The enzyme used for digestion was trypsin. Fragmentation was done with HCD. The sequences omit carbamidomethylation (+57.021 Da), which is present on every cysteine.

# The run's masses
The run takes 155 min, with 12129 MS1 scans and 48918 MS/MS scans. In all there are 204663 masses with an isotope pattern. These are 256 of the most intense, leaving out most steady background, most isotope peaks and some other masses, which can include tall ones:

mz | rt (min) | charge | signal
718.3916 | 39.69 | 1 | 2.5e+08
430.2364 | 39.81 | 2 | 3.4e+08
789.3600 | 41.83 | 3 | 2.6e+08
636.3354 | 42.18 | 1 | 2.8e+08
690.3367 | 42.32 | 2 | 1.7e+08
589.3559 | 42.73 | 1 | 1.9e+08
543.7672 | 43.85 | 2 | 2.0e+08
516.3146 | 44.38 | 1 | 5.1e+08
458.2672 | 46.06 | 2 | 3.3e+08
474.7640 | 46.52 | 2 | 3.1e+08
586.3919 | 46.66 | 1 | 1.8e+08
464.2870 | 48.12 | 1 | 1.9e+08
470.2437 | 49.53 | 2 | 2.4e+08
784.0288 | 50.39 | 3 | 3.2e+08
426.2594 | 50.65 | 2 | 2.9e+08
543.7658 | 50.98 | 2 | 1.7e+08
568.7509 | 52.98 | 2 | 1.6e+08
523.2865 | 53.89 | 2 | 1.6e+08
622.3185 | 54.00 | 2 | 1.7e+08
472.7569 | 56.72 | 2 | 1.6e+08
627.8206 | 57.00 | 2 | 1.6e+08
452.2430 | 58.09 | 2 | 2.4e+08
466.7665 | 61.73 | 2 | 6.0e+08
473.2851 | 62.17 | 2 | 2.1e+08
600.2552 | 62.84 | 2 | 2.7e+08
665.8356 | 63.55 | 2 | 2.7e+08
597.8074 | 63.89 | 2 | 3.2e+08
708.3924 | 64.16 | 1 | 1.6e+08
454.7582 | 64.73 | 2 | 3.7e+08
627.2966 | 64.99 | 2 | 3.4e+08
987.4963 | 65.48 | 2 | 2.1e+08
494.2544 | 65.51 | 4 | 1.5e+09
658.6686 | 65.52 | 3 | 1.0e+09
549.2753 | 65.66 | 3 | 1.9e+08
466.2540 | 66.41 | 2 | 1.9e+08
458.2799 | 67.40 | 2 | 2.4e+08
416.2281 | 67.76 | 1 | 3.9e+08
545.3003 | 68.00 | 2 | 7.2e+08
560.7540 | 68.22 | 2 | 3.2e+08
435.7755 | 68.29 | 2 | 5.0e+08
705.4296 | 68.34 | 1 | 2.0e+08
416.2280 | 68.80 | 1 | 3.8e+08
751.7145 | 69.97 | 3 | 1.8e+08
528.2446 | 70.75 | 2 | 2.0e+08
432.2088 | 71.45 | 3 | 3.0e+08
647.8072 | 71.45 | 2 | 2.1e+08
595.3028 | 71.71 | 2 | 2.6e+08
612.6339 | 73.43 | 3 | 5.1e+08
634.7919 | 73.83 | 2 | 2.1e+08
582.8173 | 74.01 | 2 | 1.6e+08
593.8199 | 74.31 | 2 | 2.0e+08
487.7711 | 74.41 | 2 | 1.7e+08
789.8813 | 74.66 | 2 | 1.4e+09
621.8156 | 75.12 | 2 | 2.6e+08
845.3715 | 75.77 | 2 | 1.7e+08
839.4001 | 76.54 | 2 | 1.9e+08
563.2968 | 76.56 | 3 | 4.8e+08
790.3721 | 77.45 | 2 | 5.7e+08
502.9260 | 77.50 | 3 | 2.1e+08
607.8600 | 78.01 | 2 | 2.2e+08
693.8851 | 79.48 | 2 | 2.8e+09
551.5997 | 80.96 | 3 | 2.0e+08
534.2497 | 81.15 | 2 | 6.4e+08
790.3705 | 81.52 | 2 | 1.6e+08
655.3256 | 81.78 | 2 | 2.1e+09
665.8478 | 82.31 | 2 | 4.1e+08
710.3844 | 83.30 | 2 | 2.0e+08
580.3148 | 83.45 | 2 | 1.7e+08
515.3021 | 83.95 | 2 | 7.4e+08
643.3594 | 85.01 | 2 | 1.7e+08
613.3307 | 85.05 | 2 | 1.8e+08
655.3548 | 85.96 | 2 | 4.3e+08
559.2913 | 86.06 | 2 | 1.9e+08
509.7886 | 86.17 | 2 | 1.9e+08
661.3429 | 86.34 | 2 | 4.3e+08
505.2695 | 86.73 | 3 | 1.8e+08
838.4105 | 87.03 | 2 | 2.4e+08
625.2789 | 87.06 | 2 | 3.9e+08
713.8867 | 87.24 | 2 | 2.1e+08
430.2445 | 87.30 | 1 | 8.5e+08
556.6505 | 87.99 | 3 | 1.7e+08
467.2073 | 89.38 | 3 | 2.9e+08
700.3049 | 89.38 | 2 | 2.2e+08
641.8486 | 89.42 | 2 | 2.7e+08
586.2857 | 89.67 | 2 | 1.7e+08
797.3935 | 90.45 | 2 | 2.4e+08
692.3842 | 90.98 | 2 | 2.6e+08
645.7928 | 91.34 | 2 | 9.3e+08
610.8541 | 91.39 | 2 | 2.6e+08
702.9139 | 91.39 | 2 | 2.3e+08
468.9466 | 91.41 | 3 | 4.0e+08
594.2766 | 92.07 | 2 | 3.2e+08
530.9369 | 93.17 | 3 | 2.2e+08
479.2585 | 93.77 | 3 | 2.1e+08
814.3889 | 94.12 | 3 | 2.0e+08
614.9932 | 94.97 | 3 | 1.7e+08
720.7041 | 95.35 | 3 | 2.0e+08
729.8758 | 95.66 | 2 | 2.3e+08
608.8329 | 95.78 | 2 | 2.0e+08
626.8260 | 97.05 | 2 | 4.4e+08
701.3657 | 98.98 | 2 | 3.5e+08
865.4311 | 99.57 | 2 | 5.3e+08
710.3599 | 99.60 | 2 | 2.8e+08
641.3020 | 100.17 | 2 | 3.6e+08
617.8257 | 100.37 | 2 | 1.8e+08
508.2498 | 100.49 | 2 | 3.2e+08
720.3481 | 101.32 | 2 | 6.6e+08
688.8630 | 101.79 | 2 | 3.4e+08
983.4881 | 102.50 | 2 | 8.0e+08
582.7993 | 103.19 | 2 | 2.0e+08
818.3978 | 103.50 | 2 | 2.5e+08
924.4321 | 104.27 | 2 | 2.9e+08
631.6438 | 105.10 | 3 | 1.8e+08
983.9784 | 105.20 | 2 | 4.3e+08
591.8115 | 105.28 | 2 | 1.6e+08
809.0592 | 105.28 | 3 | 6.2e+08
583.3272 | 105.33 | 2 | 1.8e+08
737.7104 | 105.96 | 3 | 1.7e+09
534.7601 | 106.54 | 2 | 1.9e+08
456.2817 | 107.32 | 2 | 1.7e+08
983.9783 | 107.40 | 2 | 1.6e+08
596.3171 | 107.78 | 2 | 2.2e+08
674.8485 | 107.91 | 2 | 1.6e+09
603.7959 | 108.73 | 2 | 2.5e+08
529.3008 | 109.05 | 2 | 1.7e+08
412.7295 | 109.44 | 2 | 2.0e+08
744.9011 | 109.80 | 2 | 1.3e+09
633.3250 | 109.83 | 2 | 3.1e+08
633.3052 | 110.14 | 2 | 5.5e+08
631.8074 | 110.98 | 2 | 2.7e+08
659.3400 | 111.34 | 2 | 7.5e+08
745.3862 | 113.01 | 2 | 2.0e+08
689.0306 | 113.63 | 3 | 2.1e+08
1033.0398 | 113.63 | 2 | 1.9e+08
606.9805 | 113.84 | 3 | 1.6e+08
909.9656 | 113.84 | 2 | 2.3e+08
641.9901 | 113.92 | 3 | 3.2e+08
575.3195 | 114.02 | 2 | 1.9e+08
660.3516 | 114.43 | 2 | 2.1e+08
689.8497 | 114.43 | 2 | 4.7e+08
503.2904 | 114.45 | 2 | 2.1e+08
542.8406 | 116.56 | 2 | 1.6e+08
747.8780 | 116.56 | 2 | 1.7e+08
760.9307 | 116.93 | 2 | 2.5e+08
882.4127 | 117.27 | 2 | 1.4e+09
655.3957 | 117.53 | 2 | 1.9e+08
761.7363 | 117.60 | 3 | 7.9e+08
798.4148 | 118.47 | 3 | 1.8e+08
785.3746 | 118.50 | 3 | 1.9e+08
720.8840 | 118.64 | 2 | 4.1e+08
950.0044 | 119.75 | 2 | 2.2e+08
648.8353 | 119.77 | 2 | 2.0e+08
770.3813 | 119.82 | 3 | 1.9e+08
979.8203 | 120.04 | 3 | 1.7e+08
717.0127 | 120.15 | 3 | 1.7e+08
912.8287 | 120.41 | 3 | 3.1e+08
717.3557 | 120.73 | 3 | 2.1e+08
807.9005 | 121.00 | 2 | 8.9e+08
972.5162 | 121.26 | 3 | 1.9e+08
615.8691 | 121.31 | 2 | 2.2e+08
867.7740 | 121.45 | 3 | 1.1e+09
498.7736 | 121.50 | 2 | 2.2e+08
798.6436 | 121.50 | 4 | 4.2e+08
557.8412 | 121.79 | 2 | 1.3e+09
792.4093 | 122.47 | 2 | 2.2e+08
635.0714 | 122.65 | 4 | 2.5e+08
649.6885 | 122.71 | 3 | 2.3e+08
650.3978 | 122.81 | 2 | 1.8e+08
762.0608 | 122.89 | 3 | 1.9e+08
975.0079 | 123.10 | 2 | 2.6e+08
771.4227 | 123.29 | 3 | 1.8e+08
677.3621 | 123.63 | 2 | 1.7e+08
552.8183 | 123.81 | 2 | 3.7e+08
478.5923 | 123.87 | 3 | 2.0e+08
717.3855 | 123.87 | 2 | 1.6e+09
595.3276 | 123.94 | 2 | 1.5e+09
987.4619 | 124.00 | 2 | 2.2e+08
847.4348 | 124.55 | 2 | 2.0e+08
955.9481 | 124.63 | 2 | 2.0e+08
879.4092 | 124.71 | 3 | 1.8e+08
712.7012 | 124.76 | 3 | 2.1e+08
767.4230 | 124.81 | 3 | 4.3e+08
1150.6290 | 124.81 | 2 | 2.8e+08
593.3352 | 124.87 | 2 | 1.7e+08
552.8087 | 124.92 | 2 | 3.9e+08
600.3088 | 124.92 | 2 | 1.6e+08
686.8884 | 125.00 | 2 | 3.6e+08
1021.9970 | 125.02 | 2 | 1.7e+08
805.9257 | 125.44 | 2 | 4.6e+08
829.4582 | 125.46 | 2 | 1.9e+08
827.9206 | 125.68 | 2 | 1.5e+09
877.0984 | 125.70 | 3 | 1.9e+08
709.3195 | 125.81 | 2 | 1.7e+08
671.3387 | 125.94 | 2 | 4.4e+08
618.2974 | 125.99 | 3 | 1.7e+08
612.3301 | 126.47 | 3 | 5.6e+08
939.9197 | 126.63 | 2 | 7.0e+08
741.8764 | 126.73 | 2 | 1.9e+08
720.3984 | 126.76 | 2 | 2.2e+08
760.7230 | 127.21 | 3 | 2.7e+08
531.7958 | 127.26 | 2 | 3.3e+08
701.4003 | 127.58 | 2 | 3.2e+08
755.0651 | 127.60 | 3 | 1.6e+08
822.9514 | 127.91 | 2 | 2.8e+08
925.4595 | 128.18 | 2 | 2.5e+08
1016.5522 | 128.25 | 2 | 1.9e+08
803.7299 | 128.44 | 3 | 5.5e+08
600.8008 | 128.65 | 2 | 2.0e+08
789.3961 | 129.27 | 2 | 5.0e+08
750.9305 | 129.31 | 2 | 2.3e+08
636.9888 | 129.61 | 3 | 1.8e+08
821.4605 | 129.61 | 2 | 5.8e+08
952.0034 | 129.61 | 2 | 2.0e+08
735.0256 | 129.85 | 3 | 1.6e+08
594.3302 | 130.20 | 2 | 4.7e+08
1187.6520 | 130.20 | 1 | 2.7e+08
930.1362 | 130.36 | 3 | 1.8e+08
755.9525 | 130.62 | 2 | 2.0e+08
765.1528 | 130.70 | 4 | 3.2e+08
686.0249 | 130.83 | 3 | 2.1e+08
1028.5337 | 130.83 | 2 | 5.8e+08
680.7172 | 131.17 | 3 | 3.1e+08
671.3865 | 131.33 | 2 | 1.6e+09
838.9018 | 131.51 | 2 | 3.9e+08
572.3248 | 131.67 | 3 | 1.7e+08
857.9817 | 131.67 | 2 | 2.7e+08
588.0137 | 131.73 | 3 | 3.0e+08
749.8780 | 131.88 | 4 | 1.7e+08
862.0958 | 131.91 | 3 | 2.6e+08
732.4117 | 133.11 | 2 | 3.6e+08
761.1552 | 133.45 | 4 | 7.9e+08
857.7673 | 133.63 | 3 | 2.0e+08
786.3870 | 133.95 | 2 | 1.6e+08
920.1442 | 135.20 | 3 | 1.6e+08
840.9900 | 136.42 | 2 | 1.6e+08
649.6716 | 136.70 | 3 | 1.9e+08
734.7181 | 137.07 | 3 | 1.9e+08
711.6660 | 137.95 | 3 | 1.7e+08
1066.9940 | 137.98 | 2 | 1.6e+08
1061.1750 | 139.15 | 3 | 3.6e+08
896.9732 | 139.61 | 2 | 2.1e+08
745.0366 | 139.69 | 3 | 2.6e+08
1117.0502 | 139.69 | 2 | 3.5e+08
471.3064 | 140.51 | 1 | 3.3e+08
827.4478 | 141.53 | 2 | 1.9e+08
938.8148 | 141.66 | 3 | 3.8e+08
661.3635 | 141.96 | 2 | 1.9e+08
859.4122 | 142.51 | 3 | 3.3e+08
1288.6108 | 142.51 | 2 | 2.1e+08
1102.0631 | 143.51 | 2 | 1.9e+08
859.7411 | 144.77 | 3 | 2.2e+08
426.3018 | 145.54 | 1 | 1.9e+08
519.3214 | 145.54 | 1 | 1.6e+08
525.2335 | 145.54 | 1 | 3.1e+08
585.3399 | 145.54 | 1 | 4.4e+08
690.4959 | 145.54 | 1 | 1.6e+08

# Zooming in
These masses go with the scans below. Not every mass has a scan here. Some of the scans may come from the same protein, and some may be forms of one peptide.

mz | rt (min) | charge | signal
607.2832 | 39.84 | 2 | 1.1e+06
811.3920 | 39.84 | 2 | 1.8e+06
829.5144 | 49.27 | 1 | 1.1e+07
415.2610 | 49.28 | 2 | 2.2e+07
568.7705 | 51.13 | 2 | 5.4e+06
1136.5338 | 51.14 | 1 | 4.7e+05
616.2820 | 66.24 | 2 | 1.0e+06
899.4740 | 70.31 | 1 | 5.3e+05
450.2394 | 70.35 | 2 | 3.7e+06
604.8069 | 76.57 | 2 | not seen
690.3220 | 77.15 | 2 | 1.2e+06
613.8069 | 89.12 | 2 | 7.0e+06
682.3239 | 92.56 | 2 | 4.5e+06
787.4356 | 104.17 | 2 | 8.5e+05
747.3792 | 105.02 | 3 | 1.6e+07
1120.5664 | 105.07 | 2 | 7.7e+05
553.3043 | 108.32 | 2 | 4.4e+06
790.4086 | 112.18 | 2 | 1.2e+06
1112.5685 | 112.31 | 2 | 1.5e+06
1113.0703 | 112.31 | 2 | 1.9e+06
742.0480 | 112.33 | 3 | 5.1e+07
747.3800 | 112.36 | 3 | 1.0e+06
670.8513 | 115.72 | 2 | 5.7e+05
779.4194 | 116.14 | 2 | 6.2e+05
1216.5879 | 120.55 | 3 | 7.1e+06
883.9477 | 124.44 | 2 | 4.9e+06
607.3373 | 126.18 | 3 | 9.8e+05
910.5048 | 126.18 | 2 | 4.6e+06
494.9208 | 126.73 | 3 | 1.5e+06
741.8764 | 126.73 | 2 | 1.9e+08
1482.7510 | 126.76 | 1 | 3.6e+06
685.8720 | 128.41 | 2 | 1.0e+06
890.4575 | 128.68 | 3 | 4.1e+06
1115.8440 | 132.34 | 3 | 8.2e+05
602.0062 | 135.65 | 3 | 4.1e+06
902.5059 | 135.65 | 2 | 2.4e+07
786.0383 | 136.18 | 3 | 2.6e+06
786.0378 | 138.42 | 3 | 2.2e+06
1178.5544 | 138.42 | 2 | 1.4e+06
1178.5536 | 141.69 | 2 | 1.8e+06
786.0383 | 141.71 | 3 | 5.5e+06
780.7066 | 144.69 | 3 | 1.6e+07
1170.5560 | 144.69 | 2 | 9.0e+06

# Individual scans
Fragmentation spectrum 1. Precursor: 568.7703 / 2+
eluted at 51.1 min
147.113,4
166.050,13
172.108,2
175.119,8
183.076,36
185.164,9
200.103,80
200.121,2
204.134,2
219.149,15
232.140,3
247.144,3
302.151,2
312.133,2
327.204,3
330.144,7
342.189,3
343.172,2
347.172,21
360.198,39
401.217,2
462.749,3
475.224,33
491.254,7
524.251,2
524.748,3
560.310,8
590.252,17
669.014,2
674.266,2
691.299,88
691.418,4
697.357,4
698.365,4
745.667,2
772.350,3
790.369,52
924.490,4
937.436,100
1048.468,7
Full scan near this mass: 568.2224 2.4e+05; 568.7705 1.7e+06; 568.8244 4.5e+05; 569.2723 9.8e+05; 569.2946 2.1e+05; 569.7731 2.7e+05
Peptide call: AQFVTDDQGR - 0.99
Peaks accounted for: 175.119 is y1; 232.140 is y2; 360.198 is y3; 475.224 is y4; 590.252 is y5; 691.299 is y6; 790.369 is y7; 937.436 is y8; 200.103 is b2; 347.172 is b3; 342.189 is y3-H2O; 343.172 is y3-NH3; 674.266 is y6-NH3; 772.350 is y7-H2O; 1048.468 is y9-NH3; 183.076 is b2-NH3; 330.144 is b3-NH3; 172.108 is a2; 219.149 is int. FV-CO; 247.144 is int. FV

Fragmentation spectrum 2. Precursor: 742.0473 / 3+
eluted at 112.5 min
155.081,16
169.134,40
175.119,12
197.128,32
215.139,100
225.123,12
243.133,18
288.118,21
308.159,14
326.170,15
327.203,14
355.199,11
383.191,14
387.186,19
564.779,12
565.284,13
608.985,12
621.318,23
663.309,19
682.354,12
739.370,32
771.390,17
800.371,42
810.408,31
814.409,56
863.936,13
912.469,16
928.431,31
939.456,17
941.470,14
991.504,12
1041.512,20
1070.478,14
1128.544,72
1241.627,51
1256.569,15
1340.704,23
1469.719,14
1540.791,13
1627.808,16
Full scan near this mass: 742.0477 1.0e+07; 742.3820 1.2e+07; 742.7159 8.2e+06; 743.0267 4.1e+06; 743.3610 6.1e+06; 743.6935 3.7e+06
Peptide call: EITGPVSAEVISLQHEEMVR - 0.99
Peaks accounted for: 175.119 is y1; 663.309 is y5; 800.371 is y6; 928.431 is y7; 1041.512 is y8; 1128.544 is y9; 564.779 is y9 2+; 1241.627 is y10; 621.318 is y10 2+; 1340.704 is y11; 1540.791 is y13; 1627.808 is y14; 814.409 is y14 2+; 863.936 is y15 2+; 912.469 is y16 2+; 991.504 is y18 2+; 243.133 is b2; 225.123 is b2-H2O; 326.170 is b3-H2O; 383.191 is b4-H2O; 215.139 is a2; 155.081 is int. GP; 169.134 is int. PV-CO; 197.128 is int. PV; 288.118 is int. SAE; 355.199 is int. TGPV; 387.186 is int. VSAE; 565.284 is y9 2+ isotope

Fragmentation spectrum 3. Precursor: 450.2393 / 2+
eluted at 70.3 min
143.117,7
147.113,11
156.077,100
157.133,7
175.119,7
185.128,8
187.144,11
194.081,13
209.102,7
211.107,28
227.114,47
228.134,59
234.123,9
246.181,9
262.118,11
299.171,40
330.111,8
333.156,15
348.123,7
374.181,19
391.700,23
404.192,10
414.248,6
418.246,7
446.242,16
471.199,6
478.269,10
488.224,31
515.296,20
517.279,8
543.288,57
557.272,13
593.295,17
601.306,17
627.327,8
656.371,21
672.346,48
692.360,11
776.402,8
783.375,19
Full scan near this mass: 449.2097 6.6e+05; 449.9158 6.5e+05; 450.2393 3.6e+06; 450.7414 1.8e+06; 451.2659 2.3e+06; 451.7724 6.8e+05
Peptide call: VQAINFAH - 0.99
Peaks accounted for: 156.077 is y1; 227.114 is y2; 374.181 is y3; 488.224 is y4; 601.306 is y5; 672.346 is y6; 228.134 is b2; 299.171 is b3; 209.102 is y2-H2O; 471.199 is y4-NH3; 783.375 is y7-NH3; 211.107 is b2-NH3; 157.133 is int. AI-CO; 185.128 is int. AI; 234.123 is int. NF-CO; 262.118 is int. NF; 333.156 is int. NFA; 446.242 is int. AINF

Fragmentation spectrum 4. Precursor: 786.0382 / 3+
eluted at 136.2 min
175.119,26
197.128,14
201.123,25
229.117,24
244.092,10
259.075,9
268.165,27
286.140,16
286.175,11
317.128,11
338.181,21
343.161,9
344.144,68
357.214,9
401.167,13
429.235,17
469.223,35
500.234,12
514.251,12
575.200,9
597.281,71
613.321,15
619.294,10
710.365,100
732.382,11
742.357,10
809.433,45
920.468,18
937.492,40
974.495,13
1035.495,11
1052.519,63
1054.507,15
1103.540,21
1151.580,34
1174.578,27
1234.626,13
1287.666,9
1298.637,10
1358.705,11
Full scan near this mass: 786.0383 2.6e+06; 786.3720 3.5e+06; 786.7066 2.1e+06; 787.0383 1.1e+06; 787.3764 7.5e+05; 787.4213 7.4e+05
Peptide call: LDDIGVEGMQM[Oxidation]VDQVIQMYR - 0.70; alternatively LDDIGVEGM[Oxidation]QMVDQVIQMYR - 0.30
Fragments explained for the first candidate: 175.119 is y1; 338.181 is y2; 469.223 is y3; 597.281 is y4; 710.365 is y5; 809.433 is y6; 937.492 is y7; 1052.519 is y8; 1151.580 is y9; 229.117 is b2; 344.144 is b3; 514.251 is b5; 613.321 is b6; 742.357 is b7; 920.468 is y7-NH3; 1035.495 is y8-NH3; 1234.626 is y10-CH4SO; 201.123 is a2; 244.092 is int. DQ; 286.140 is int. DIG; 317.128 is int. GMQ; 343.161 is int. VDQ; 401.167 is int. DDIG

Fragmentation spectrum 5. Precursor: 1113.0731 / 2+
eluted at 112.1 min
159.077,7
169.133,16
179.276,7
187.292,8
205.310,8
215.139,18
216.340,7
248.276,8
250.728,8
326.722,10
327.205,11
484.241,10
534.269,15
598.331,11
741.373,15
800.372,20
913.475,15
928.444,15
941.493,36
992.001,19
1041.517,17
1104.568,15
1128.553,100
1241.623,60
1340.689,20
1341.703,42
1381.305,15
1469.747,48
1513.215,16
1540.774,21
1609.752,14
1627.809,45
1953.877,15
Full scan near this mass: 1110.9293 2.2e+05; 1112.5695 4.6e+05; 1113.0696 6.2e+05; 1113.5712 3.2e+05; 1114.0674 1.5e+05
Peptide call: EITGPVSAEVISLQHEEMVR via the M+1 peak - 0.99
Peaks accounted for: 534.269 is y4; 800.372 is y6; 928.444 is y7; 1041.517 is y8; 1128.553 is y9; 1241.623 is y10; 1340.689 is y11; 1469.747 is y12; 1540.774 is y13; 1627.809 is y14; 215.139 is a2; 159.077 is int. TG; 484.241 is int. PVSAE; 1341.703 is y11 isotope

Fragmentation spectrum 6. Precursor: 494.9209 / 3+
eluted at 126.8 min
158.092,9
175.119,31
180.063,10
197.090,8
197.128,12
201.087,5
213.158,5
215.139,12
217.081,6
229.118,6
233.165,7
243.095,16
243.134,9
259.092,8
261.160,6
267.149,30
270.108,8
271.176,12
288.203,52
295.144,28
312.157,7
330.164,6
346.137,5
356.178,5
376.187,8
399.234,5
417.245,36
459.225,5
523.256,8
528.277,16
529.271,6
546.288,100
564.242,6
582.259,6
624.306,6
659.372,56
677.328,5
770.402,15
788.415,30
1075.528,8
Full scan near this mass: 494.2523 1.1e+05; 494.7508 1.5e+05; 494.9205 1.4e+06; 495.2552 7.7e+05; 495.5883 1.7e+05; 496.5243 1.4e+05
Peptide call: FFIDTAEIEEIR - 0.99
Peaks accounted for: 175.119 is y1; 288.203 is y2; 417.245 is y3; 546.288 is y4; 659.372 is y5; 788.415 is y6; 1075.528 is y9; 295.144 is b2; 523.256 is b4; 624.306 is b5; 158.092 is y1-NH3; 271.176 is y2-NH3; 399.234 is y3-H2O; 528.277 is y4-H2O; 770.402 is y6-H2O; 677.328 is b6-H2O; 267.149 is a2; 201.087 is int. AE; 215.139 is int. EI-CO; 217.081 is int. DT; 229.118 is int. ID; 233.165 is int. FI-CO; 243.134 is int. EI; 259.092 is int. EE; 261.160 is int. FI; 312.157 is int. IDT-H2O; 330.164 is int. IDT; 376.187 is int. FID

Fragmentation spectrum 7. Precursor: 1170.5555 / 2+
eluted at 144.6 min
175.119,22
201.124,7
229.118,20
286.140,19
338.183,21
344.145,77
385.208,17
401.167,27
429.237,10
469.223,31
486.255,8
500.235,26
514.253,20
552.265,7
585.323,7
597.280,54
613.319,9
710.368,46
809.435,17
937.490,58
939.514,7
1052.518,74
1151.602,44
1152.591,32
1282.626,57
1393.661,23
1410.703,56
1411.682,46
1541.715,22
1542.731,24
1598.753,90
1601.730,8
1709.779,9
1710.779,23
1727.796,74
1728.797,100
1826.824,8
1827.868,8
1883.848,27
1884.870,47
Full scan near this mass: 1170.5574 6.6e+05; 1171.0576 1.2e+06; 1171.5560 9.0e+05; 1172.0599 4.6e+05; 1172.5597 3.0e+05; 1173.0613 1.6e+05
Peptide call: LDDIGVEGMQMVDQVIQMYR - 0.99
Peaks accounted for: 175.119 is y1; 338.183 is y2; 469.223 is y3; 597.280 is y4; 710.368 is y5; 809.435 is y6; 937.490 is y7; 1052.518 is y8; 1151.602 is y9; 1282.626 is y10; 1410.703 is y11; 1541.715 is y12; 1598.753 is y13; 1727.796 is y14; 229.118 is b2; 344.145 is b3; 514.253 is b5; 613.319 is b6; 1393.661 is y11-NH3; 1709.779 is y14-H2O; 1710.779 is y14-NH3; 201.124 is a2; 486.255 is a5; 585.323 is a6; 286.140 is int. DIG; 385.208 is int. DIGV; 401.167 is int. DDIG; 1542.731 is y12 isotope; 1728.797 is y14 isotope

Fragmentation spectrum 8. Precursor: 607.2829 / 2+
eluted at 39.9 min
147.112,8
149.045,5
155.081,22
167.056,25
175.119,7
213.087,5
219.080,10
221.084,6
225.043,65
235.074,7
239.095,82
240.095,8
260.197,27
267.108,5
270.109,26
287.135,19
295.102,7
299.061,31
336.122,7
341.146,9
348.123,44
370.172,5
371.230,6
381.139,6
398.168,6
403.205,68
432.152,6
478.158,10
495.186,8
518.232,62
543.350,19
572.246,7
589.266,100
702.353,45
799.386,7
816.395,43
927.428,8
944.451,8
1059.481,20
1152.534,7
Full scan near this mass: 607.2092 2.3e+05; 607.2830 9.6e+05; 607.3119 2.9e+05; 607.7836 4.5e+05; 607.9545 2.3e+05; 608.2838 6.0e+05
Peptide call: GPDQNLAN[Deamidated]GGNR - 0.99
Peaks accounted for: 175.119 is y1; 403.205 is y4; 518.232 is y5; 589.266 is y6; 702.353 is y7; 816.395 is y8; 944.451 is y9; 1059.481 is y10; 155.081 is b2; 270.109 is b3; 398.168 is b4; 572.246 is y6-NH3; 927.428 is y9-NH3; 381.139 is b4-NH3; 495.186 is b5-NH3; 370.172 is a4; 213.087 is int. PD; 341.146 is int. PDQ

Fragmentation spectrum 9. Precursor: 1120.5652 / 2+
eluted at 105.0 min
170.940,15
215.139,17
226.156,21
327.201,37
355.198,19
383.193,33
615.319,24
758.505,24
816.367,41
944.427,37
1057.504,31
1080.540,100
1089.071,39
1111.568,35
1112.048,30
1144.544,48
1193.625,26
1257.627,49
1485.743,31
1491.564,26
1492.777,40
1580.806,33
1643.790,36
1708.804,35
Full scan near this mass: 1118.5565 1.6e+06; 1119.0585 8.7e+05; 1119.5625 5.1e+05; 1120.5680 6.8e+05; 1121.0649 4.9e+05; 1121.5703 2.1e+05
Compared with scan 2, the neutral mass is about 16.00 Da heavier. Shifted by that mass: scan 2's y6 to 816.367, y7 to 944.427, y8 to 1057.504, y9 to 1144.544, y10 to 1257.627.
Peptide call: EITGPVSAEVISLQHEEM[Oxidation]VR - 0.90
Peaks accounted for: 816.367 is y6; 944.427 is y7; 1057.504 is y8; 1144.544 is y9; 1257.627 is y10; 1485.743 is y12; 1080.540 is y9-CH4SO; 1193.625 is y10-CH4SO; 1492.777 is y13-CH4SO; 383.193 is b4-H2O; 215.139 is a2; 1111.568 is prec-H2O 2+; 1112.048 is prec-NH3 2+; 355.198 is int. TGPV

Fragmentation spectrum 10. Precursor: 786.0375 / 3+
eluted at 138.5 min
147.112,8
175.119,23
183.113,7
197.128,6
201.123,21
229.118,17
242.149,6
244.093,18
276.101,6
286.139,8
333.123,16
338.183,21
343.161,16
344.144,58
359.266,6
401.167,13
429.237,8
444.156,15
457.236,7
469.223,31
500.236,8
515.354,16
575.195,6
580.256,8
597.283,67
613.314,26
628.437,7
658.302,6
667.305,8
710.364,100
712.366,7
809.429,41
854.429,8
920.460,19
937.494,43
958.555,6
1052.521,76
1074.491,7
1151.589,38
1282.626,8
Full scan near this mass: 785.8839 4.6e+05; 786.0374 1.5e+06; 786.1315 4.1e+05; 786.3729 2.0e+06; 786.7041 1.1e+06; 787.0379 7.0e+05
Compared with scan 7, the neutral mass is about 15.99 Da heavier. The peaks in common include scan 7's y3, y4, y5, y6, y7, y8, y9 and y10.
Peptide call: LDDIGVEGM[Oxidation]QMVDQVIQMYR - 0.95; alternatively LDDIGVEGMQM[Oxidation]VDQVIQMYR - 0.05
Fragments explained for the first candidate: 175.119 is y1; 338.183 is y2; 469.223 is y3; 597.283 is y4; 710.364 is y5; 809.429 is y6; 937.494 is y7; 1052.521 is y8; 1151.589 is y9; 1282.626 is y10; 229.118 is b2; 344.144 is b3; 613.314 is b6; 1074.491 is b10; 580.256 is y4-NH3; 920.460 is y7-NH3; 201.123 is a2; 242.149 is int. IQ; 244.093 is int. DQ; 276.101 is int. M[Oxidation]Q; 286.139 is int. DIG; 333.123 is int. GM[Oxidation]Q; 343.161 is int. VDQ; 401.167 is int. DDIG

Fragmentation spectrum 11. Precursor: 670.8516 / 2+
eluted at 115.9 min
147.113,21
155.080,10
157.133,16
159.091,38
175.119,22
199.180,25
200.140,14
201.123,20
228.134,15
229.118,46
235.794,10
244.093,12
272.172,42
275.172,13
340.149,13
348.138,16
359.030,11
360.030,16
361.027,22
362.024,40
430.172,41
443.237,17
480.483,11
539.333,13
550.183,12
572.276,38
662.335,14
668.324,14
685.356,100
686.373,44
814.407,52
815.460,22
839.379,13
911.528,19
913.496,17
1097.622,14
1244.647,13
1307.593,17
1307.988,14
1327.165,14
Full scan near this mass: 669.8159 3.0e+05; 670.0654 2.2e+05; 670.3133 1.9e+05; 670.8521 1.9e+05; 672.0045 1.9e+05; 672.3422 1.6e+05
Peptide call: NEWILPGNLER - 0.90
Peaks accounted for: 175.119 is y1; 685.356 is y6; 911.528 is y8; 1097.622 is y9; 244.093 is b2; 430.172 is b3; 662.335 is prec-NH3 2+; 159.091 is imm. W

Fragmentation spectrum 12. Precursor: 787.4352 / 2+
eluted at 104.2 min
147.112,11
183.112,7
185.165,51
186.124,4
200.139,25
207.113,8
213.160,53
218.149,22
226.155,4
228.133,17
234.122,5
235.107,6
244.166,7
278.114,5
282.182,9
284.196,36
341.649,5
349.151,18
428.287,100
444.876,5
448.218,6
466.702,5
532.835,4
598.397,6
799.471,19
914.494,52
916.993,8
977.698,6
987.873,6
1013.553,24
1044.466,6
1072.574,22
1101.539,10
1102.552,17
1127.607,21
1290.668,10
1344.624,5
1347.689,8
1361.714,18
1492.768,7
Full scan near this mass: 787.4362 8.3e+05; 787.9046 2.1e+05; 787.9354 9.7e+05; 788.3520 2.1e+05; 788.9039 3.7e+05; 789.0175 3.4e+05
Peptide call: LVAYNVDSNGLPLAK - 0.99
Peaks accounted for: 147.112 is y1; 218.149 is y2; 428.287 is y4; 598.397 is y6; 799.471 is y8; 914.494 is y9; 1013.553 is y10; 1127.607 is y11; 1290.668 is y12; 1361.714 is y13; 213.160 is b2; 284.196 is b3; 200.139 is y2-H2O; 185.165 is a2; 207.113 is int. AY-CO; 235.107 is int. AY; 278.114 is int. YN; 282.182 is int. PLA; 349.151 is int. AYN; 448.218 is int. VAYN

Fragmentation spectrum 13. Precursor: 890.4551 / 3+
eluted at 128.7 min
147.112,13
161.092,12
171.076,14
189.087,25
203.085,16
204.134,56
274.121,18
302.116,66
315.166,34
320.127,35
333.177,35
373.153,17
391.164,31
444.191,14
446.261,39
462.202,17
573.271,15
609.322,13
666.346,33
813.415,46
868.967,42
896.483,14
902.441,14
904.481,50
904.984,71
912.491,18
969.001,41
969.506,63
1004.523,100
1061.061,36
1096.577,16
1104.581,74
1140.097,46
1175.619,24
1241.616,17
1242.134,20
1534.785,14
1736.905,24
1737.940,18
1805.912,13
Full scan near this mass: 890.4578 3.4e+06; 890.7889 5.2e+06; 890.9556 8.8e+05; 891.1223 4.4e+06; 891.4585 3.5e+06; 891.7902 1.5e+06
Peptide call: STMAASLAEAPTLRDELVFGYLEGK - 0.99
Peaks accounted for: 147.112 is y1; 204.134 is y2; 333.177 is y3; 446.261 is y4; 609.322 is y5; 666.346 is y6; 813.415 is y7; 912.491 is y8; 1736.905 is y15; 868.967 is y15 2+; 904.481 is y16 2+; 969.001 is y17 2+; 1004.523 is y18 2+; 1061.061 is y19 2+; 1104.581 is y20 2+; 1140.097 is y21 2+; 1175.619 is y22 2+; 189.087 is b2; 320.127 is b3; 391.164 is b4; 462.202 is b5; 315.166 is y3-H2O; 171.076 is b2-H2O; 302.116 is b3-H2O; 373.153 is b4-H2O; 444.191 is b5-H2O; 161.092 is a2; 203.085 is int. MA; 274.121 is int. MAA; 904.984 is y16 2+ isotope; 969.506 is y17 2+ isotope

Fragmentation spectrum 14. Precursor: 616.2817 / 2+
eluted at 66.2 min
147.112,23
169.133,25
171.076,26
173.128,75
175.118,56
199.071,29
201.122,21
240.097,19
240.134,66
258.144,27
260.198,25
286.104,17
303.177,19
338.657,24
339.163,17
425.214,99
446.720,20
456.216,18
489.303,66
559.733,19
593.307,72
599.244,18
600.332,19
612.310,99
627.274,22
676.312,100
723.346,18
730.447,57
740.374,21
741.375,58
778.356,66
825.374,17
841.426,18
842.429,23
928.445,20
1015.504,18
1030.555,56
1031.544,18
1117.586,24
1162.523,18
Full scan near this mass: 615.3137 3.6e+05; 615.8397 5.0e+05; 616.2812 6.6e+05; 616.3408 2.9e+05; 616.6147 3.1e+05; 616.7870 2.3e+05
Peptide call: ESSSTFGFNQK - 0.99
Peaks accounted for: 147.112 is y1; 593.307 is y5; 740.374 is y6; 841.426 is y7; 928.445 is y8; 1015.504 is y9; 258.144 is y2-NH3; 723.346 is y6-NH3; 456.216 is y8-NH3 2+; 199.071 is b2-H2O; 286.104 is b3-H2O
Another precursor seems to contribute: LSGNEIQGATLK [z=2] - 201.122 is b2; 260.198 is y2; 489.303 is y5; 730.447 is y7; 1030.555 is y10; 1117.586 is y11

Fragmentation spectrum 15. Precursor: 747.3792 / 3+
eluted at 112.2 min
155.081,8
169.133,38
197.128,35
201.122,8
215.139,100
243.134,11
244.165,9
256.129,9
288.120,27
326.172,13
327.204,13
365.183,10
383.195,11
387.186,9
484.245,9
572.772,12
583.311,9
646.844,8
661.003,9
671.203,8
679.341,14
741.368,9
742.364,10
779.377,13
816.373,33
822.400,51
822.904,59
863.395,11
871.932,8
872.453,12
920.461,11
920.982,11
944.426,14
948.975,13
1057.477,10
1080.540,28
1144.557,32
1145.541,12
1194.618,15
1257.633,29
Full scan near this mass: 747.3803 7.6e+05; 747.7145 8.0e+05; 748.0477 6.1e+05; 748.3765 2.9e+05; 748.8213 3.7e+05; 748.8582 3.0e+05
The same neutral mass as scan 9, at another charge, but 7 min later. The peaks in common include scan 9's y6, y7, y9 and y10.
Peptide call: EITGPVSAEVISLQHEEM[Oxidation]VR - 0.90
Peaks accounted for: 816.373 is y6; 944.426 is y7; 1144.557 is y9; 572.772 is y9 2+; 1257.633 is y10; 822.400 is y14 2+; 871.932 is y15 2+; 920.461 is y16 2+; 948.975 is y17 2+; 243.134 is b2; 1080.540 is y9-CH4SO; 326.172 is b3-H2O; 383.195 is b4-H2O; 215.139 is a2; 741.368 is prec-H2O 3+; 155.081 is int. GP; 169.133 is int. PV-CO; 197.128 is int. PV; 201.122 is int. IS; 256.129 is int. TGP; 288.120 is int. SAE; 387.186 is int. VSAE; 583.311 is int. PVSAEV; 822.904 is y14 2+ isotope

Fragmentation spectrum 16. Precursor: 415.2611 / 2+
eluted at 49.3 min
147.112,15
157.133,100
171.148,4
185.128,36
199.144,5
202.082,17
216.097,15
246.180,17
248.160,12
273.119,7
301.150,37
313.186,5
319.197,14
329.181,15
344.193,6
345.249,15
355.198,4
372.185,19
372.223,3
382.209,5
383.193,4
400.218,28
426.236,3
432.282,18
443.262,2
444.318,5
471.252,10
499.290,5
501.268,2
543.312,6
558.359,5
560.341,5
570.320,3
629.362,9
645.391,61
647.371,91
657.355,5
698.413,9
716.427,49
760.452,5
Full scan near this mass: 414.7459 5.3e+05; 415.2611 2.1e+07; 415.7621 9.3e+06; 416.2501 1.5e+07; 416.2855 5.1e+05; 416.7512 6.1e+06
Peptide call: LASNVVVK - 0.99
Peaks accounted for: 147.112 is y1; 246.180 is y2; 345.249 is y3; 444.318 is y4; 558.359 is y5; 645.391 is y6; 716.427 is y7; 185.128 is b2; 698.413 is y7-H2O; 157.133 is a2; 171.148 is int. VV-CO; 199.144 is int. VV; 202.082 is int. SN; 273.119 is int. ASN; 301.150 is int. SNV; 313.186 is int. NVV; 372.185 is int. ASNV
Another precursor seems to contribute: ALSQLATK [z=2] - 248.160 is y2; 319.197 is y3; 400.218 is b4; 432.282 is y4; 560.341 is y5; 647.371 is y6; 760.452 is y7

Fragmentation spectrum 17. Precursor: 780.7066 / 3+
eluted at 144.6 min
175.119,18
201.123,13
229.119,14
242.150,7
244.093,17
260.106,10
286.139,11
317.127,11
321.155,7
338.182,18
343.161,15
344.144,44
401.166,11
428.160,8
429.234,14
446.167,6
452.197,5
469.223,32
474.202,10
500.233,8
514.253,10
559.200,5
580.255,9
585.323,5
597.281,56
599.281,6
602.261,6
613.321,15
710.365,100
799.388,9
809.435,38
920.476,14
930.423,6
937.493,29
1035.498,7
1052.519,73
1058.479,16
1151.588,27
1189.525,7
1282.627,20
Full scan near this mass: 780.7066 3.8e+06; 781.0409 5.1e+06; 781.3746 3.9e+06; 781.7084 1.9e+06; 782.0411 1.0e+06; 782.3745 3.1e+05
The same neutral mass as scan 7, at another charge and at about the same time. Recurring here: that scan's y3, y4, y5, y6, y7, y8, y9 and y10.
Peptide call: LDDIGVEGMQMVDQVIQMYR - 0.99
Peaks accounted for: 175.119 is y1; 338.182 is y2; 469.223 is y3; 597.281 is y4; 710.365 is y5; 809.435 is y6; 937.493 is y7; 1052.519 is y8; 1151.588 is y9; 1282.627 is y10; 229.119 is b2; 344.144 is b3; 514.253 is b5; 613.321 is b6; 799.388 is b8; 930.423 is b9; 1058.479 is b10; 1189.525 is b11; 321.155 is y2-NH3; 452.197 is y3-NH3; 580.255 is y4-NH3; 1035.498 is y8-NH3; 201.123 is a2; 585.323 is a6; 242.150 is int. IQ; 244.093 is int. DQ; 260.106 is int. MQ; 286.139 is int. DIG; 317.127 is int. GMQ; 343.161 is int. VDQ; 401.166 is int. DDIG; 446.167 is int. EGMQ; 474.202 is int. QMVD

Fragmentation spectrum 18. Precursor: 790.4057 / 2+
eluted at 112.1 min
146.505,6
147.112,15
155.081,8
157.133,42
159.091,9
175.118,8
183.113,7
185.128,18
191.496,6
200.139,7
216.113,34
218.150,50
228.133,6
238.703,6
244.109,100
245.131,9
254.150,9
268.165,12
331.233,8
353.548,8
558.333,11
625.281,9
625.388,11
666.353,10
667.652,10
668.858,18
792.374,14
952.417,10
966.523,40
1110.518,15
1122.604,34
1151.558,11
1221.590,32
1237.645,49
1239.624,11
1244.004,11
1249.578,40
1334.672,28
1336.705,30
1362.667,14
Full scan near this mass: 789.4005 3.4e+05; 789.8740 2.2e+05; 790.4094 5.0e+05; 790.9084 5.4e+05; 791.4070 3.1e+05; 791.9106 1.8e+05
Peptide call: unidentified

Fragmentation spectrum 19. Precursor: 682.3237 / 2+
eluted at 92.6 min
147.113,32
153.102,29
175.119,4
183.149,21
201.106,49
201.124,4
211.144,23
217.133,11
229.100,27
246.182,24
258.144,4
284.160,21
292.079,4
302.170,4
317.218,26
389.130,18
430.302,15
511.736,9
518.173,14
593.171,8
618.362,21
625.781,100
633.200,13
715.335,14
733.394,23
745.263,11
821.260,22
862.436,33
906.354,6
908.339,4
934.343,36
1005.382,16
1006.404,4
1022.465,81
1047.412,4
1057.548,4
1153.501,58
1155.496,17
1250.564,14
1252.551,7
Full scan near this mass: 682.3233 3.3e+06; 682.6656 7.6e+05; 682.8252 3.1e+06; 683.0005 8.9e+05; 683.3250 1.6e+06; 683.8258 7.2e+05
Peptide call: IPMCEDGMIAVK - 0.99
Peaks accounted for: 147.113 is y1; 246.182 is y2; 317.218 is y3; 430.302 is y4; 618.362 is y6; 733.394 is y7; 862.436 is y8; 1022.465 is y9; 511.736 is y9 2+; 1153.501 is y10; 1250.564 is y11; 625.781 is y11 2+; 211.144 is b2; 934.343 is b8; 183.149 is a2; 906.354 is a8; 201.106 is int. PM-CO; 229.100 is int. PM; 292.079 is int. MC; 389.130 is int. PMC; 518.173 is int. PMCE; 633.200 is int. PMCED

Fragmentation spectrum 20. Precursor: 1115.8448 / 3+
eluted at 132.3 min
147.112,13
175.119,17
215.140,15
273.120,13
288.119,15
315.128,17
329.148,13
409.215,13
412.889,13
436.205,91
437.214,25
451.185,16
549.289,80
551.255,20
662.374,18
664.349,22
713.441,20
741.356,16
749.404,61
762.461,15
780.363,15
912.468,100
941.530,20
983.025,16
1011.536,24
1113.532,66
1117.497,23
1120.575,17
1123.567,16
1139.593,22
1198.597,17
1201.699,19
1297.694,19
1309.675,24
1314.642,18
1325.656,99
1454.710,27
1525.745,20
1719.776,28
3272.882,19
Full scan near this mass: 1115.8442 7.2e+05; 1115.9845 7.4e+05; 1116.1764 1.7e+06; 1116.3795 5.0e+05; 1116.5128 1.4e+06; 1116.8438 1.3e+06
Peptide call: YSEAFGMNYAEVSVASNAEGEQVYSLIDSSK - 0.90
Peaks accounted for: 147.112 is y1; 436.205 is y4; 549.289 is y5; 662.374 is y6; 749.404 is y7; 912.468 is y8; 1011.536 is y9; 1139.593 is y10; 1325.656 is y12; 1454.710 is y13; 1525.745 is y14; 451.185 is b4; 273.120 is int. ASN; 288.119 is int. SEA; 315.128 is int. NAE

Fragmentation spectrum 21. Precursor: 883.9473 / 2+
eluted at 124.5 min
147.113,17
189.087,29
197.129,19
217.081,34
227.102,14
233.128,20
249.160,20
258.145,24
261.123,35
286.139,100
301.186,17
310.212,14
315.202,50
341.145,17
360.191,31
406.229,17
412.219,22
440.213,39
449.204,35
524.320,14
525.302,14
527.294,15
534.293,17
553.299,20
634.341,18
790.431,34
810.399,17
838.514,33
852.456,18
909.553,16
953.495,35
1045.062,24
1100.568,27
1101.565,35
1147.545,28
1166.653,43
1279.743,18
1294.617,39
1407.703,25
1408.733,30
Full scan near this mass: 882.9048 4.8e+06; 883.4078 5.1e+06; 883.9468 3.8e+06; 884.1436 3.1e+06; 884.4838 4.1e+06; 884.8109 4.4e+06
Peptide call: YPVIFSDEAENEILK - 0.90
Peaks accounted for: 147.113 is y1; 1147.545 is y10; 1294.617 is y11; 1407.703 is y12; 261.123 is b2; 360.191 is b3; 233.128 is a2

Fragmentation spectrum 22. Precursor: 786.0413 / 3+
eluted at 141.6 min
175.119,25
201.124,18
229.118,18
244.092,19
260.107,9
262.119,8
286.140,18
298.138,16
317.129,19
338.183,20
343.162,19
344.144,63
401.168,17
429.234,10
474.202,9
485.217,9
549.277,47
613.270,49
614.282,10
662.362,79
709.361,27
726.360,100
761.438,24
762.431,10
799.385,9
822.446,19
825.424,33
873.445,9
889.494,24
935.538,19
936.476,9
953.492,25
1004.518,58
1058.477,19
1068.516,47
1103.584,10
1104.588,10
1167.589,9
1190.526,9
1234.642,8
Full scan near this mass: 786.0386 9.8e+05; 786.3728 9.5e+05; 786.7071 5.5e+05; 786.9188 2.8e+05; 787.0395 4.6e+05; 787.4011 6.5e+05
The same precursor as scan 10, but 3 min later. A modification may sit on another residue here, which would move the fragments between the two sites. The peaks in common include that scan's b2, b3, y1 and y2.
Peptide call: LDDIGVEGMQMVDQVIQM[Oxidation]YR - 0.99
Peaks accounted for: 175.119 is y1; 338.183 is y2; 485.217 is y3; 613.270 is y4; 726.360 is y5; 825.424 is y6; 953.492 is y7; 1068.516 is y8; 1167.589 is y9; 229.118 is b2; 344.144 is b3; 799.385 is b8; 1058.477 is b10; 549.277 is y4-CH4SO; 662.362 is y5-CH4SO; 889.494 is y7-CH4SO; 936.476 is y7-NH3; 1004.518 is y8-CH4SO; 1103.584 is y9-CH4SO; 201.124 is a2; 244.092 is int. DQ; 260.107 is int. MQ; 286.140 is int. DIG; 317.129 is int. GMQ; 343.162 is int. VDQ; 401.168 is int. DDIG; 474.202 is int. QMVD; 1104.588 is y9-CH4SO isotope

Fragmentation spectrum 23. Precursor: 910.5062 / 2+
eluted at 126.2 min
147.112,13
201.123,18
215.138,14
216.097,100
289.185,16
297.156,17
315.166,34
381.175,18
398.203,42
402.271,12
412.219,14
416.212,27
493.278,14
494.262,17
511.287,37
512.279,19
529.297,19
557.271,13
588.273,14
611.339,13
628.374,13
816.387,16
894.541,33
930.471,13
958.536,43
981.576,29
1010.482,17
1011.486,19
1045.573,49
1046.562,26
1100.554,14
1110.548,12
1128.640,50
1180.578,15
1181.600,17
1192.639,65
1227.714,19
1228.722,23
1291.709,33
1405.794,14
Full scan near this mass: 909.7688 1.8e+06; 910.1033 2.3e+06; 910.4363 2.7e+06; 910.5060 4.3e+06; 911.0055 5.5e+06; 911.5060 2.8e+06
Peptide call: TNVTLVFSPM[Oxidation]QALLAAK - 0.99
Peaks accounted for: 147.112 is y1; 289.185 is y3; 402.271 is y4; 958.536 is y9; 1045.573 is y10; 1192.639 is y11; 1291.709 is y12; 216.097 is b2; 315.166 is b3; 416.212 is b4; 529.297 is b5; 628.374 is b6; 201.123 is y2-NH3; 894.541 is y9-CH4SO; 981.576 is y10-CH4SO; 1128.640 is y11-CH4SO; 1227.714 is y12-CH4SO; 297.156 is b3-H2O; 398.203 is b4-H2O; 511.287 is b5-H2O; 611.339 is b6-NH3; 215.138 is int. TL; 557.271 is int. PM[Oxidation]QAL; 1228.722 is y12-CH4SO isotope

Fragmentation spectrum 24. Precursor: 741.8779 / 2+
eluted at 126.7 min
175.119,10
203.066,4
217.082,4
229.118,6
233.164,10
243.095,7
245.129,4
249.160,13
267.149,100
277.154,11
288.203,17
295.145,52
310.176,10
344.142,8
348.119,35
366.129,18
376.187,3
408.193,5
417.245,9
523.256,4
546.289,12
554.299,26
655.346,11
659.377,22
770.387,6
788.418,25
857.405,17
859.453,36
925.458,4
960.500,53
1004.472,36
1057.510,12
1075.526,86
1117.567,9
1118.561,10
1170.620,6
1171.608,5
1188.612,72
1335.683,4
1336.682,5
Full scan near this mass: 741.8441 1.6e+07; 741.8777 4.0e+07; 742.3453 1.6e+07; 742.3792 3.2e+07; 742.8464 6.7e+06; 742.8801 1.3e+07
Same neutral mass as scan 6, at another charge and at about the same time. Shared peaks include scan 6's b4, y1, y2, y3, y4, y5, y6 and y9.
Peptide call: FFIDTAEIEEIR - 0.99
Peaks accounted for: 175.119 is y1; 288.203 is y2; 417.245 is y3; 546.289 is y4; 659.377 is y5; 788.418 is y6; 859.453 is y7; 960.500 is y8; 1075.526 is y9; 1188.612 is y10; 1335.683 is y11; 295.145 is b2; 523.256 is b4; 1057.510 is y9-H2O; 267.149 is a2; 217.082 is int. DT; 229.118 is int. ID; 376.187 is int. FID; 1336.682 is y11 isotope
Another precursor seems to contribute: DSYIFSDTPFYK [z=2] - 203.066 is b2; 310.176 is y2; 366.129 is b3; 554.299 is y4; 655.346 is y5; 857.405 is y7; 1004.472 is y8

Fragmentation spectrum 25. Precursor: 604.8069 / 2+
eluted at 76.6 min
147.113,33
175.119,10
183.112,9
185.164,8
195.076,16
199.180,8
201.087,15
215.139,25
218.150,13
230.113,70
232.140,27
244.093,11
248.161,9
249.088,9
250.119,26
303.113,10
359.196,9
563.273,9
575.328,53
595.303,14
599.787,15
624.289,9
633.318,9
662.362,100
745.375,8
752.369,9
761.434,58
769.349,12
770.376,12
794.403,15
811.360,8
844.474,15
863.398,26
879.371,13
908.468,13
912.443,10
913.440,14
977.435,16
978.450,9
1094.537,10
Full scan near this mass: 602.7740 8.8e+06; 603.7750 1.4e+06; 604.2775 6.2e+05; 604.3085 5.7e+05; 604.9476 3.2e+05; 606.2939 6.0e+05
Peptide call: AGATM[Oxidation]VSPFVGR - 0.99
Peaks accounted for: 175.119 is y1; 232.140 is y2; 575.328 is y5; 662.362 is y6; 761.434 is y7; 908.468 is y8; 230.113 is int. GAT

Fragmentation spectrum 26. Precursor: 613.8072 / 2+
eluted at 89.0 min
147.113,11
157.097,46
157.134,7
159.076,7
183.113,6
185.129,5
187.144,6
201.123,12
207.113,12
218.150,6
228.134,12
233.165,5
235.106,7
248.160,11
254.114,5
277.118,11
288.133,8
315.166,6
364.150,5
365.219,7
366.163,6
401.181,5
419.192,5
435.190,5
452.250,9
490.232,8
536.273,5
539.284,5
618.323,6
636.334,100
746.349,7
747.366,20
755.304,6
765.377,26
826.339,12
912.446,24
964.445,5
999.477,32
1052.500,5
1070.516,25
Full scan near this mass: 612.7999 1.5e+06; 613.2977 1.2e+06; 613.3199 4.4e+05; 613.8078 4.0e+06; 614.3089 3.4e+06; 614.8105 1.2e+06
Peptide call: GVASFEPSSFAK - 0.99
Peaks accounted for: 147.113 is y1; 218.150 is y2; 365.219 is y3; 452.250 is y4; 539.284 is y5; 636.334 is y6; 765.377 is y7; 912.446 is y8; 999.477 is y9; 1070.516 is y10; 157.097 is b2; 228.134 is b3; 315.166 is b4; 201.123 is y2-NH3; 618.323 is y6-H2O; 747.366 is y7-H2O; 1052.500 is y10-H2O; 159.076 is int. AS; 207.113 is int. SF-CO; 235.106 is int. SF; 277.118 is int. FE; 364.150 is int. SFE; 419.192 is int. PSSF; 435.190 is int. ASFE; 490.232 is int. PSSFA

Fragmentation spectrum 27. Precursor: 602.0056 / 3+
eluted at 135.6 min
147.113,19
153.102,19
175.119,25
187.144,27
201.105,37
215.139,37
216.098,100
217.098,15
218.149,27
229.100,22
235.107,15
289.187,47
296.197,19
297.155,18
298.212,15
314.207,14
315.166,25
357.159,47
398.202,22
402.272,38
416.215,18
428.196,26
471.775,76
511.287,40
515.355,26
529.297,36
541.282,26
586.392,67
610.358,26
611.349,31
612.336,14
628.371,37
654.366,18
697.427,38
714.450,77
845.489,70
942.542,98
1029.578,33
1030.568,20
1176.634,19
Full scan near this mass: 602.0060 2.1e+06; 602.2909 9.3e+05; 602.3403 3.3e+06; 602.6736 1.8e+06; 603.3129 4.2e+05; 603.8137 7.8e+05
Against scan 23, the neutral mass is about 16.00 Da lighter. Recurring here: that scan's b2, b3, b4, b5, b6, y1, y3 and y4. Shifted by that mass: scan 23's y9 to 942.542, y10 to 1029.578, y11 to 1176.634.
Peptide call: TNVTLVFSPMQALLAAK - 0.99
Peaks accounted for: 147.113 is y1; 218.149 is y2; 289.187 is y3; 402.272 is y4; 515.355 is y5; 586.392 is y6; 714.450 is y7; 845.489 is y8; 942.542 is y9; 471.775 is y9 2+; 1029.578 is y10; 1176.634 is y11; 216.098 is b2; 315.166 is b3; 416.215 is b4; 529.297 is b5; 628.371 is b6; 697.427 is y7-NH3; 297.155 is b3-H2O; 398.202 is b4-H2O; 511.287 is b5-H2O; 610.358 is b6-H2O; 187.144 is int. TL-CO; 201.105 is int. PM-CO; 215.139 is int. TL; 217.098 is int. FS-H2O; 229.100 is int. PM; 235.107 is int. FS; 296.197 is int. VTL-H2O; 298.212 is int. ALL; 314.207 is int. VTL; 357.159 is int. PMQ; 428.196 is int. PMQA; 541.282 is int. PMQAL; 654.366 is int. PMQALL

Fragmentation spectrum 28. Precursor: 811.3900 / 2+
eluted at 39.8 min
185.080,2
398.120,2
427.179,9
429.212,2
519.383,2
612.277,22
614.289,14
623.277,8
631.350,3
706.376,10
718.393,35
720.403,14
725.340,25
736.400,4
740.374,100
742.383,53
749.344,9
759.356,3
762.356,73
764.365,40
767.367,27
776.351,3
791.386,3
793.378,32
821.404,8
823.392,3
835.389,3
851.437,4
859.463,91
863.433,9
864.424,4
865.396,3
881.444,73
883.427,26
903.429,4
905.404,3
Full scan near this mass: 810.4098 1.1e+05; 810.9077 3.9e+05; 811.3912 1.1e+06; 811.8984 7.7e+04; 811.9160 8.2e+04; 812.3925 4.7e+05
Peptide call: unassigned

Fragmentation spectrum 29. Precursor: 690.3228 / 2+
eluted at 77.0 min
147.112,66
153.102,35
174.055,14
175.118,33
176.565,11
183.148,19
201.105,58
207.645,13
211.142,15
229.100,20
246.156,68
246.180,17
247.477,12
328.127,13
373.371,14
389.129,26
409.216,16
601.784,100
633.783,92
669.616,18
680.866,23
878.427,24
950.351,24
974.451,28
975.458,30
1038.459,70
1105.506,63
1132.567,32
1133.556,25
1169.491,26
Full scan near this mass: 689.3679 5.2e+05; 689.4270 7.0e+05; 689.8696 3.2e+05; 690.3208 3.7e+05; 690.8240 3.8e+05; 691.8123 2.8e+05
Compared with scan 19, the neutral mass is about 16.00 Da heavier. Shared peaks include that scan's b2, y1 and y2. Shifted by that mass, divided by the ion's charge: scan 19's b8 to 950.351, y8 to 878.427, y9 to 1038.459, y10 to 1169.491, y11 2+ to 633.783.
Peptide call: IPMCEDGM[Oxidation]IAVK - 0.99
Peaks accounted for: 147.112 is y1; 246.180 is y2; 878.427 is y8; 1038.459 is y9; 1169.491 is y10; 633.783 is y11 2+; 211.142 is b2; 950.351 is b8; 974.451 is y9-CH4SO; 183.148 is a2; 389.129 is int. PMC; 975.458 is y9-CH4SO isotope

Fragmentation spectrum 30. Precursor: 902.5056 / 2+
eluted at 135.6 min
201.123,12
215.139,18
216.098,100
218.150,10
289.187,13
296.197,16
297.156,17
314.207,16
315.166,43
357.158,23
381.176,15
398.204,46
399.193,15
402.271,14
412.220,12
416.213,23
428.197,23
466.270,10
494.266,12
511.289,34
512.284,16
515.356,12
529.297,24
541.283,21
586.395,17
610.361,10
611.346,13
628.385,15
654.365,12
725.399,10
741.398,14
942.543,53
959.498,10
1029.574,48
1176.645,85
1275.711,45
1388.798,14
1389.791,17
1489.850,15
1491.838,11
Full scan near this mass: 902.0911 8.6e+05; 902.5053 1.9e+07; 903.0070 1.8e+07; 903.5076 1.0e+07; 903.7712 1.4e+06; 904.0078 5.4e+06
Same neutral mass as scan 27, in a different charge state and at about the same time. Shared peaks include that scan's y2, y3, y4, y5, y6, y9, y10 and y11.
Peptide call: TNVTLVFSPMQALLAAK - 0.99
Peaks accounted for: 218.150 is y2; 289.187 is y3; 402.271 is y4; 515.356 is y5; 586.395 is y6; 942.543 is y9; 1029.574 is y10; 1176.645 is y11; 1275.711 is y12; 1388.798 is y13; 1489.850 is y14; 216.098 is b2; 315.166 is b3; 416.213 is b4; 529.297 is b5; 201.123 is y2-NH3; 297.156 is b3-H2O; 398.204 is b4-H2O; 511.289 is b5-H2O; 610.361 is b6-H2O; 611.346 is b6-NH3; 215.139 is int. TL; 296.197 is int. VTL-H2O; 314.207 is int. VTL; 357.158 is int. PMQ; 428.197 is int. PMQA; 541.283 is int. PMQAL; 654.365 is int. PMQALL; 1389.791 is y13 isotope

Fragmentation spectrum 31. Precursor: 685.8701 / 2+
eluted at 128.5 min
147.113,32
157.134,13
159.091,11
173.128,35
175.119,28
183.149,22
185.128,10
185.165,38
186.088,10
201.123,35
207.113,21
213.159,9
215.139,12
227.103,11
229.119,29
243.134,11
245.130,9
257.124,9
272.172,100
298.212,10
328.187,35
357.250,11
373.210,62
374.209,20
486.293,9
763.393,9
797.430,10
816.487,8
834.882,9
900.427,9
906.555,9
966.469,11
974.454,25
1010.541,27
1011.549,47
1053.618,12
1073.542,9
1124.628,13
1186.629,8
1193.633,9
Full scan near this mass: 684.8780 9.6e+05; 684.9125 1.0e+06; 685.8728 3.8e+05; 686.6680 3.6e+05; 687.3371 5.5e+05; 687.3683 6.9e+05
Peptide call: ALIVDVMELDPR - 0.60; alternatively something else - 0.40
Peaks accounted for: 175.119 is y1; 272.172 is y2; 974.454 is y8; 1073.542 is y9; 1186.629 is y10; 185.128 is b2; 298.212 is b3; 157.134 is a2; 328.187 is int. IVD

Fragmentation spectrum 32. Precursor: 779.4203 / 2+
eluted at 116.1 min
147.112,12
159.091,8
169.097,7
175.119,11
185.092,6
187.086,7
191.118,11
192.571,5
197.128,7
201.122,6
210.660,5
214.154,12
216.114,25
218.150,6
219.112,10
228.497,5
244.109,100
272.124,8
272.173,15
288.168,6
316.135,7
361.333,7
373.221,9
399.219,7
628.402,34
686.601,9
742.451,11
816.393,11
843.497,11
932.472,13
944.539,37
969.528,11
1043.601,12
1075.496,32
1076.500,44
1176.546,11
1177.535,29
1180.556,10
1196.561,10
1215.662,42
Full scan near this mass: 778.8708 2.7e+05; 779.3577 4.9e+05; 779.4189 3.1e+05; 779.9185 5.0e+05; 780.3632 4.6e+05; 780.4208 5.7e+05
Peptide call: GWVDGVTTNPSLIAK - 0.99
Peaks accounted for: 147.112 is y1; 218.150 is y2; 628.402 is y6; 742.451 is y7; 843.497 is y8; 944.539 is y9; 1043.601 is y10; 1215.662 is y12; 244.109 is b2; 816.393 is b8; 201.122 is y2-NH3; 216.114 is a2; 185.092 is int. PS; 272.124 is int. VDG; 159.091 is imm. W

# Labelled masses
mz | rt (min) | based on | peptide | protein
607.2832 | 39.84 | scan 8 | GPDQNLAN[Deamidated]GGNR | Uncharacterized protein (Q6MNK8)
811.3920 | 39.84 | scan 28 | unlabelled | -
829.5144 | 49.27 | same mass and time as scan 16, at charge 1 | LASNVVVK | tal
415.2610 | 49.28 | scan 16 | LASNVVVK | tal
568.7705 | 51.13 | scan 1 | AQFVTDDQGR | Uncharacterized protein (Q6MNK8)
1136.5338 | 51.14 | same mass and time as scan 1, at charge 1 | AQFVTDDQGR | Uncharacterized protein (Q6MNK8)
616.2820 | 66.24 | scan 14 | ESSSTFGFNQK | L-sorbosone dehydrogenase (Q6MPN4)
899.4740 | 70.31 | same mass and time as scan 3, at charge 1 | VQAINFAH | Uncharacterized protein (Q6MNK8)
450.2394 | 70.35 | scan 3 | VQAINFAH | Uncharacterized protein (Q6MNK8)
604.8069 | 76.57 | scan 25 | AGATM[Oxidation]VSPFVGR | tal
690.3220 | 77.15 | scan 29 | IPMCEDGM[Oxidation]IAVK | tal
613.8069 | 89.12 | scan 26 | GVASFEPSSFAK | Uncharacterized protein (Q6MNK8)
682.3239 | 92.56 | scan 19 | IPMCEDGMIAVK | tal
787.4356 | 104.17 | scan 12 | LVAYNVDSNGLPLAK | L-sorbosone dehydrogenase (Q6MPN4)
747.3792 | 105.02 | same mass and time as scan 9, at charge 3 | EITGPVSAEVISLQHEEM[Oxidation]VR | tal
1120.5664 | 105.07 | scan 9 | EITGPVSAEVISLQHEEM[Oxidation]VR | tal
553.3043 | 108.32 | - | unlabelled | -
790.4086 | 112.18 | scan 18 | unlabelled | -
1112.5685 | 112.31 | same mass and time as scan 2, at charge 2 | EITGPVSAEVISLQHEEMVR | tal
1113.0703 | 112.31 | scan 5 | EITGPVSAEVISLQHEEMVR via the M+1 peak | tal
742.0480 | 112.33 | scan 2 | EITGPVSAEVISLQHEEMVR | tal
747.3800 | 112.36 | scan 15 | EITGPVSAEVISLQHEEM[Oxidation]VR | tal
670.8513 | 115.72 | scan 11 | NEWILPGNLER | L-sorbosone dehydrogenase (Q6MPN4)
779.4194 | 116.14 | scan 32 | GWVDGVTTNPSLIAK | tal
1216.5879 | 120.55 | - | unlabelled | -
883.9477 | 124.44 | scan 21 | YPVIFSDEAENEILK | TsaA-like domain-containing protein (Q6MKX1)
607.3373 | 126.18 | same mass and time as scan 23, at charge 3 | TNVTLVFSPM[Oxidation]QALLAAK | tal
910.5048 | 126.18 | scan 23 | TNVTLVFSPM[Oxidation]QALLAAK | tal
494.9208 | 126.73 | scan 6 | FFIDTAEIEEIR | tal
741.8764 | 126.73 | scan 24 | FFIDTAEIEEIR | tal
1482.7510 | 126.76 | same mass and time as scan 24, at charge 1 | FFIDTAEIEEIR | tal
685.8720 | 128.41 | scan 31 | ALIVDVMELDPR (uncertain) | TsaA-like domain-containing protein (Q6MKX1), if the peptide is right
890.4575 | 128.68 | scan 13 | STMAASLAEAPTLRDELVFGYLEGK | Uncharacterized protein (Q6MNK8)
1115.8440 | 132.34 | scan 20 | YSEAFGMNYAEVSVASNAEGEQVYSLIDSSK | Uncharacterized protein (Q6MNK8)
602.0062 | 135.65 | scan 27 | TNVTLVFSPMQALLAAK | tal
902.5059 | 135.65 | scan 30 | TNVTLVFSPMQALLAAK | tal
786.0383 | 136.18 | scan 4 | LDDIGVEGMQM[Oxidation]VDQVIQMYR (site uncertain) | tal
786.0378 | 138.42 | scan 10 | LDDIGVEGM[Oxidation]QMVDQVIQMYR (site uncertain) | tal
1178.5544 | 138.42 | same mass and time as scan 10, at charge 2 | LDDIGVEGM[Oxidation]QMVDQVIQMYR (site uncertain) | tal
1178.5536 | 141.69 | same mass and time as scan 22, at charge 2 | LDDIGVEGMQMVDQVIQM[Oxidation]YR | tal
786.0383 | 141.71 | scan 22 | LDDIGVEGMQMVDQVIQM[Oxidation]YR | tal
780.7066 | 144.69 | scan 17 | LDDIGVEGMQMVDQVIQMYR | tal
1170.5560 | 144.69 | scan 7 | LDDIGVEGMQMVDQVIQMYR | tal

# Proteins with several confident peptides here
- Scans 1, 3, 8, 13, 20 and 26: 6 peptides of Uncharacterized protein (Bd1240, Q6MNK8). These scans cover residues 51-74, 91-115, 152-182 and 188-205 of its 205 residues.
- Scans 2, 4, 5, 6, 7, 9, 10, 15, 16, 17, 19, 22, 23, 24, 25, 27, 29, 30 and 32: 8 peptides of Probable transaldolase (tal, Q6MRM6). These scans cover residues 3-14, 20-34, 49-68, 76-95 and 104-152 of its 215 residues.
- Scans 11, 12 and 14: 3 peptides of L-sorbosone dehydrogenase (Bd0814, Q6MPN4). These scans cover residues 393-418 and 564-574 of its 703 residues.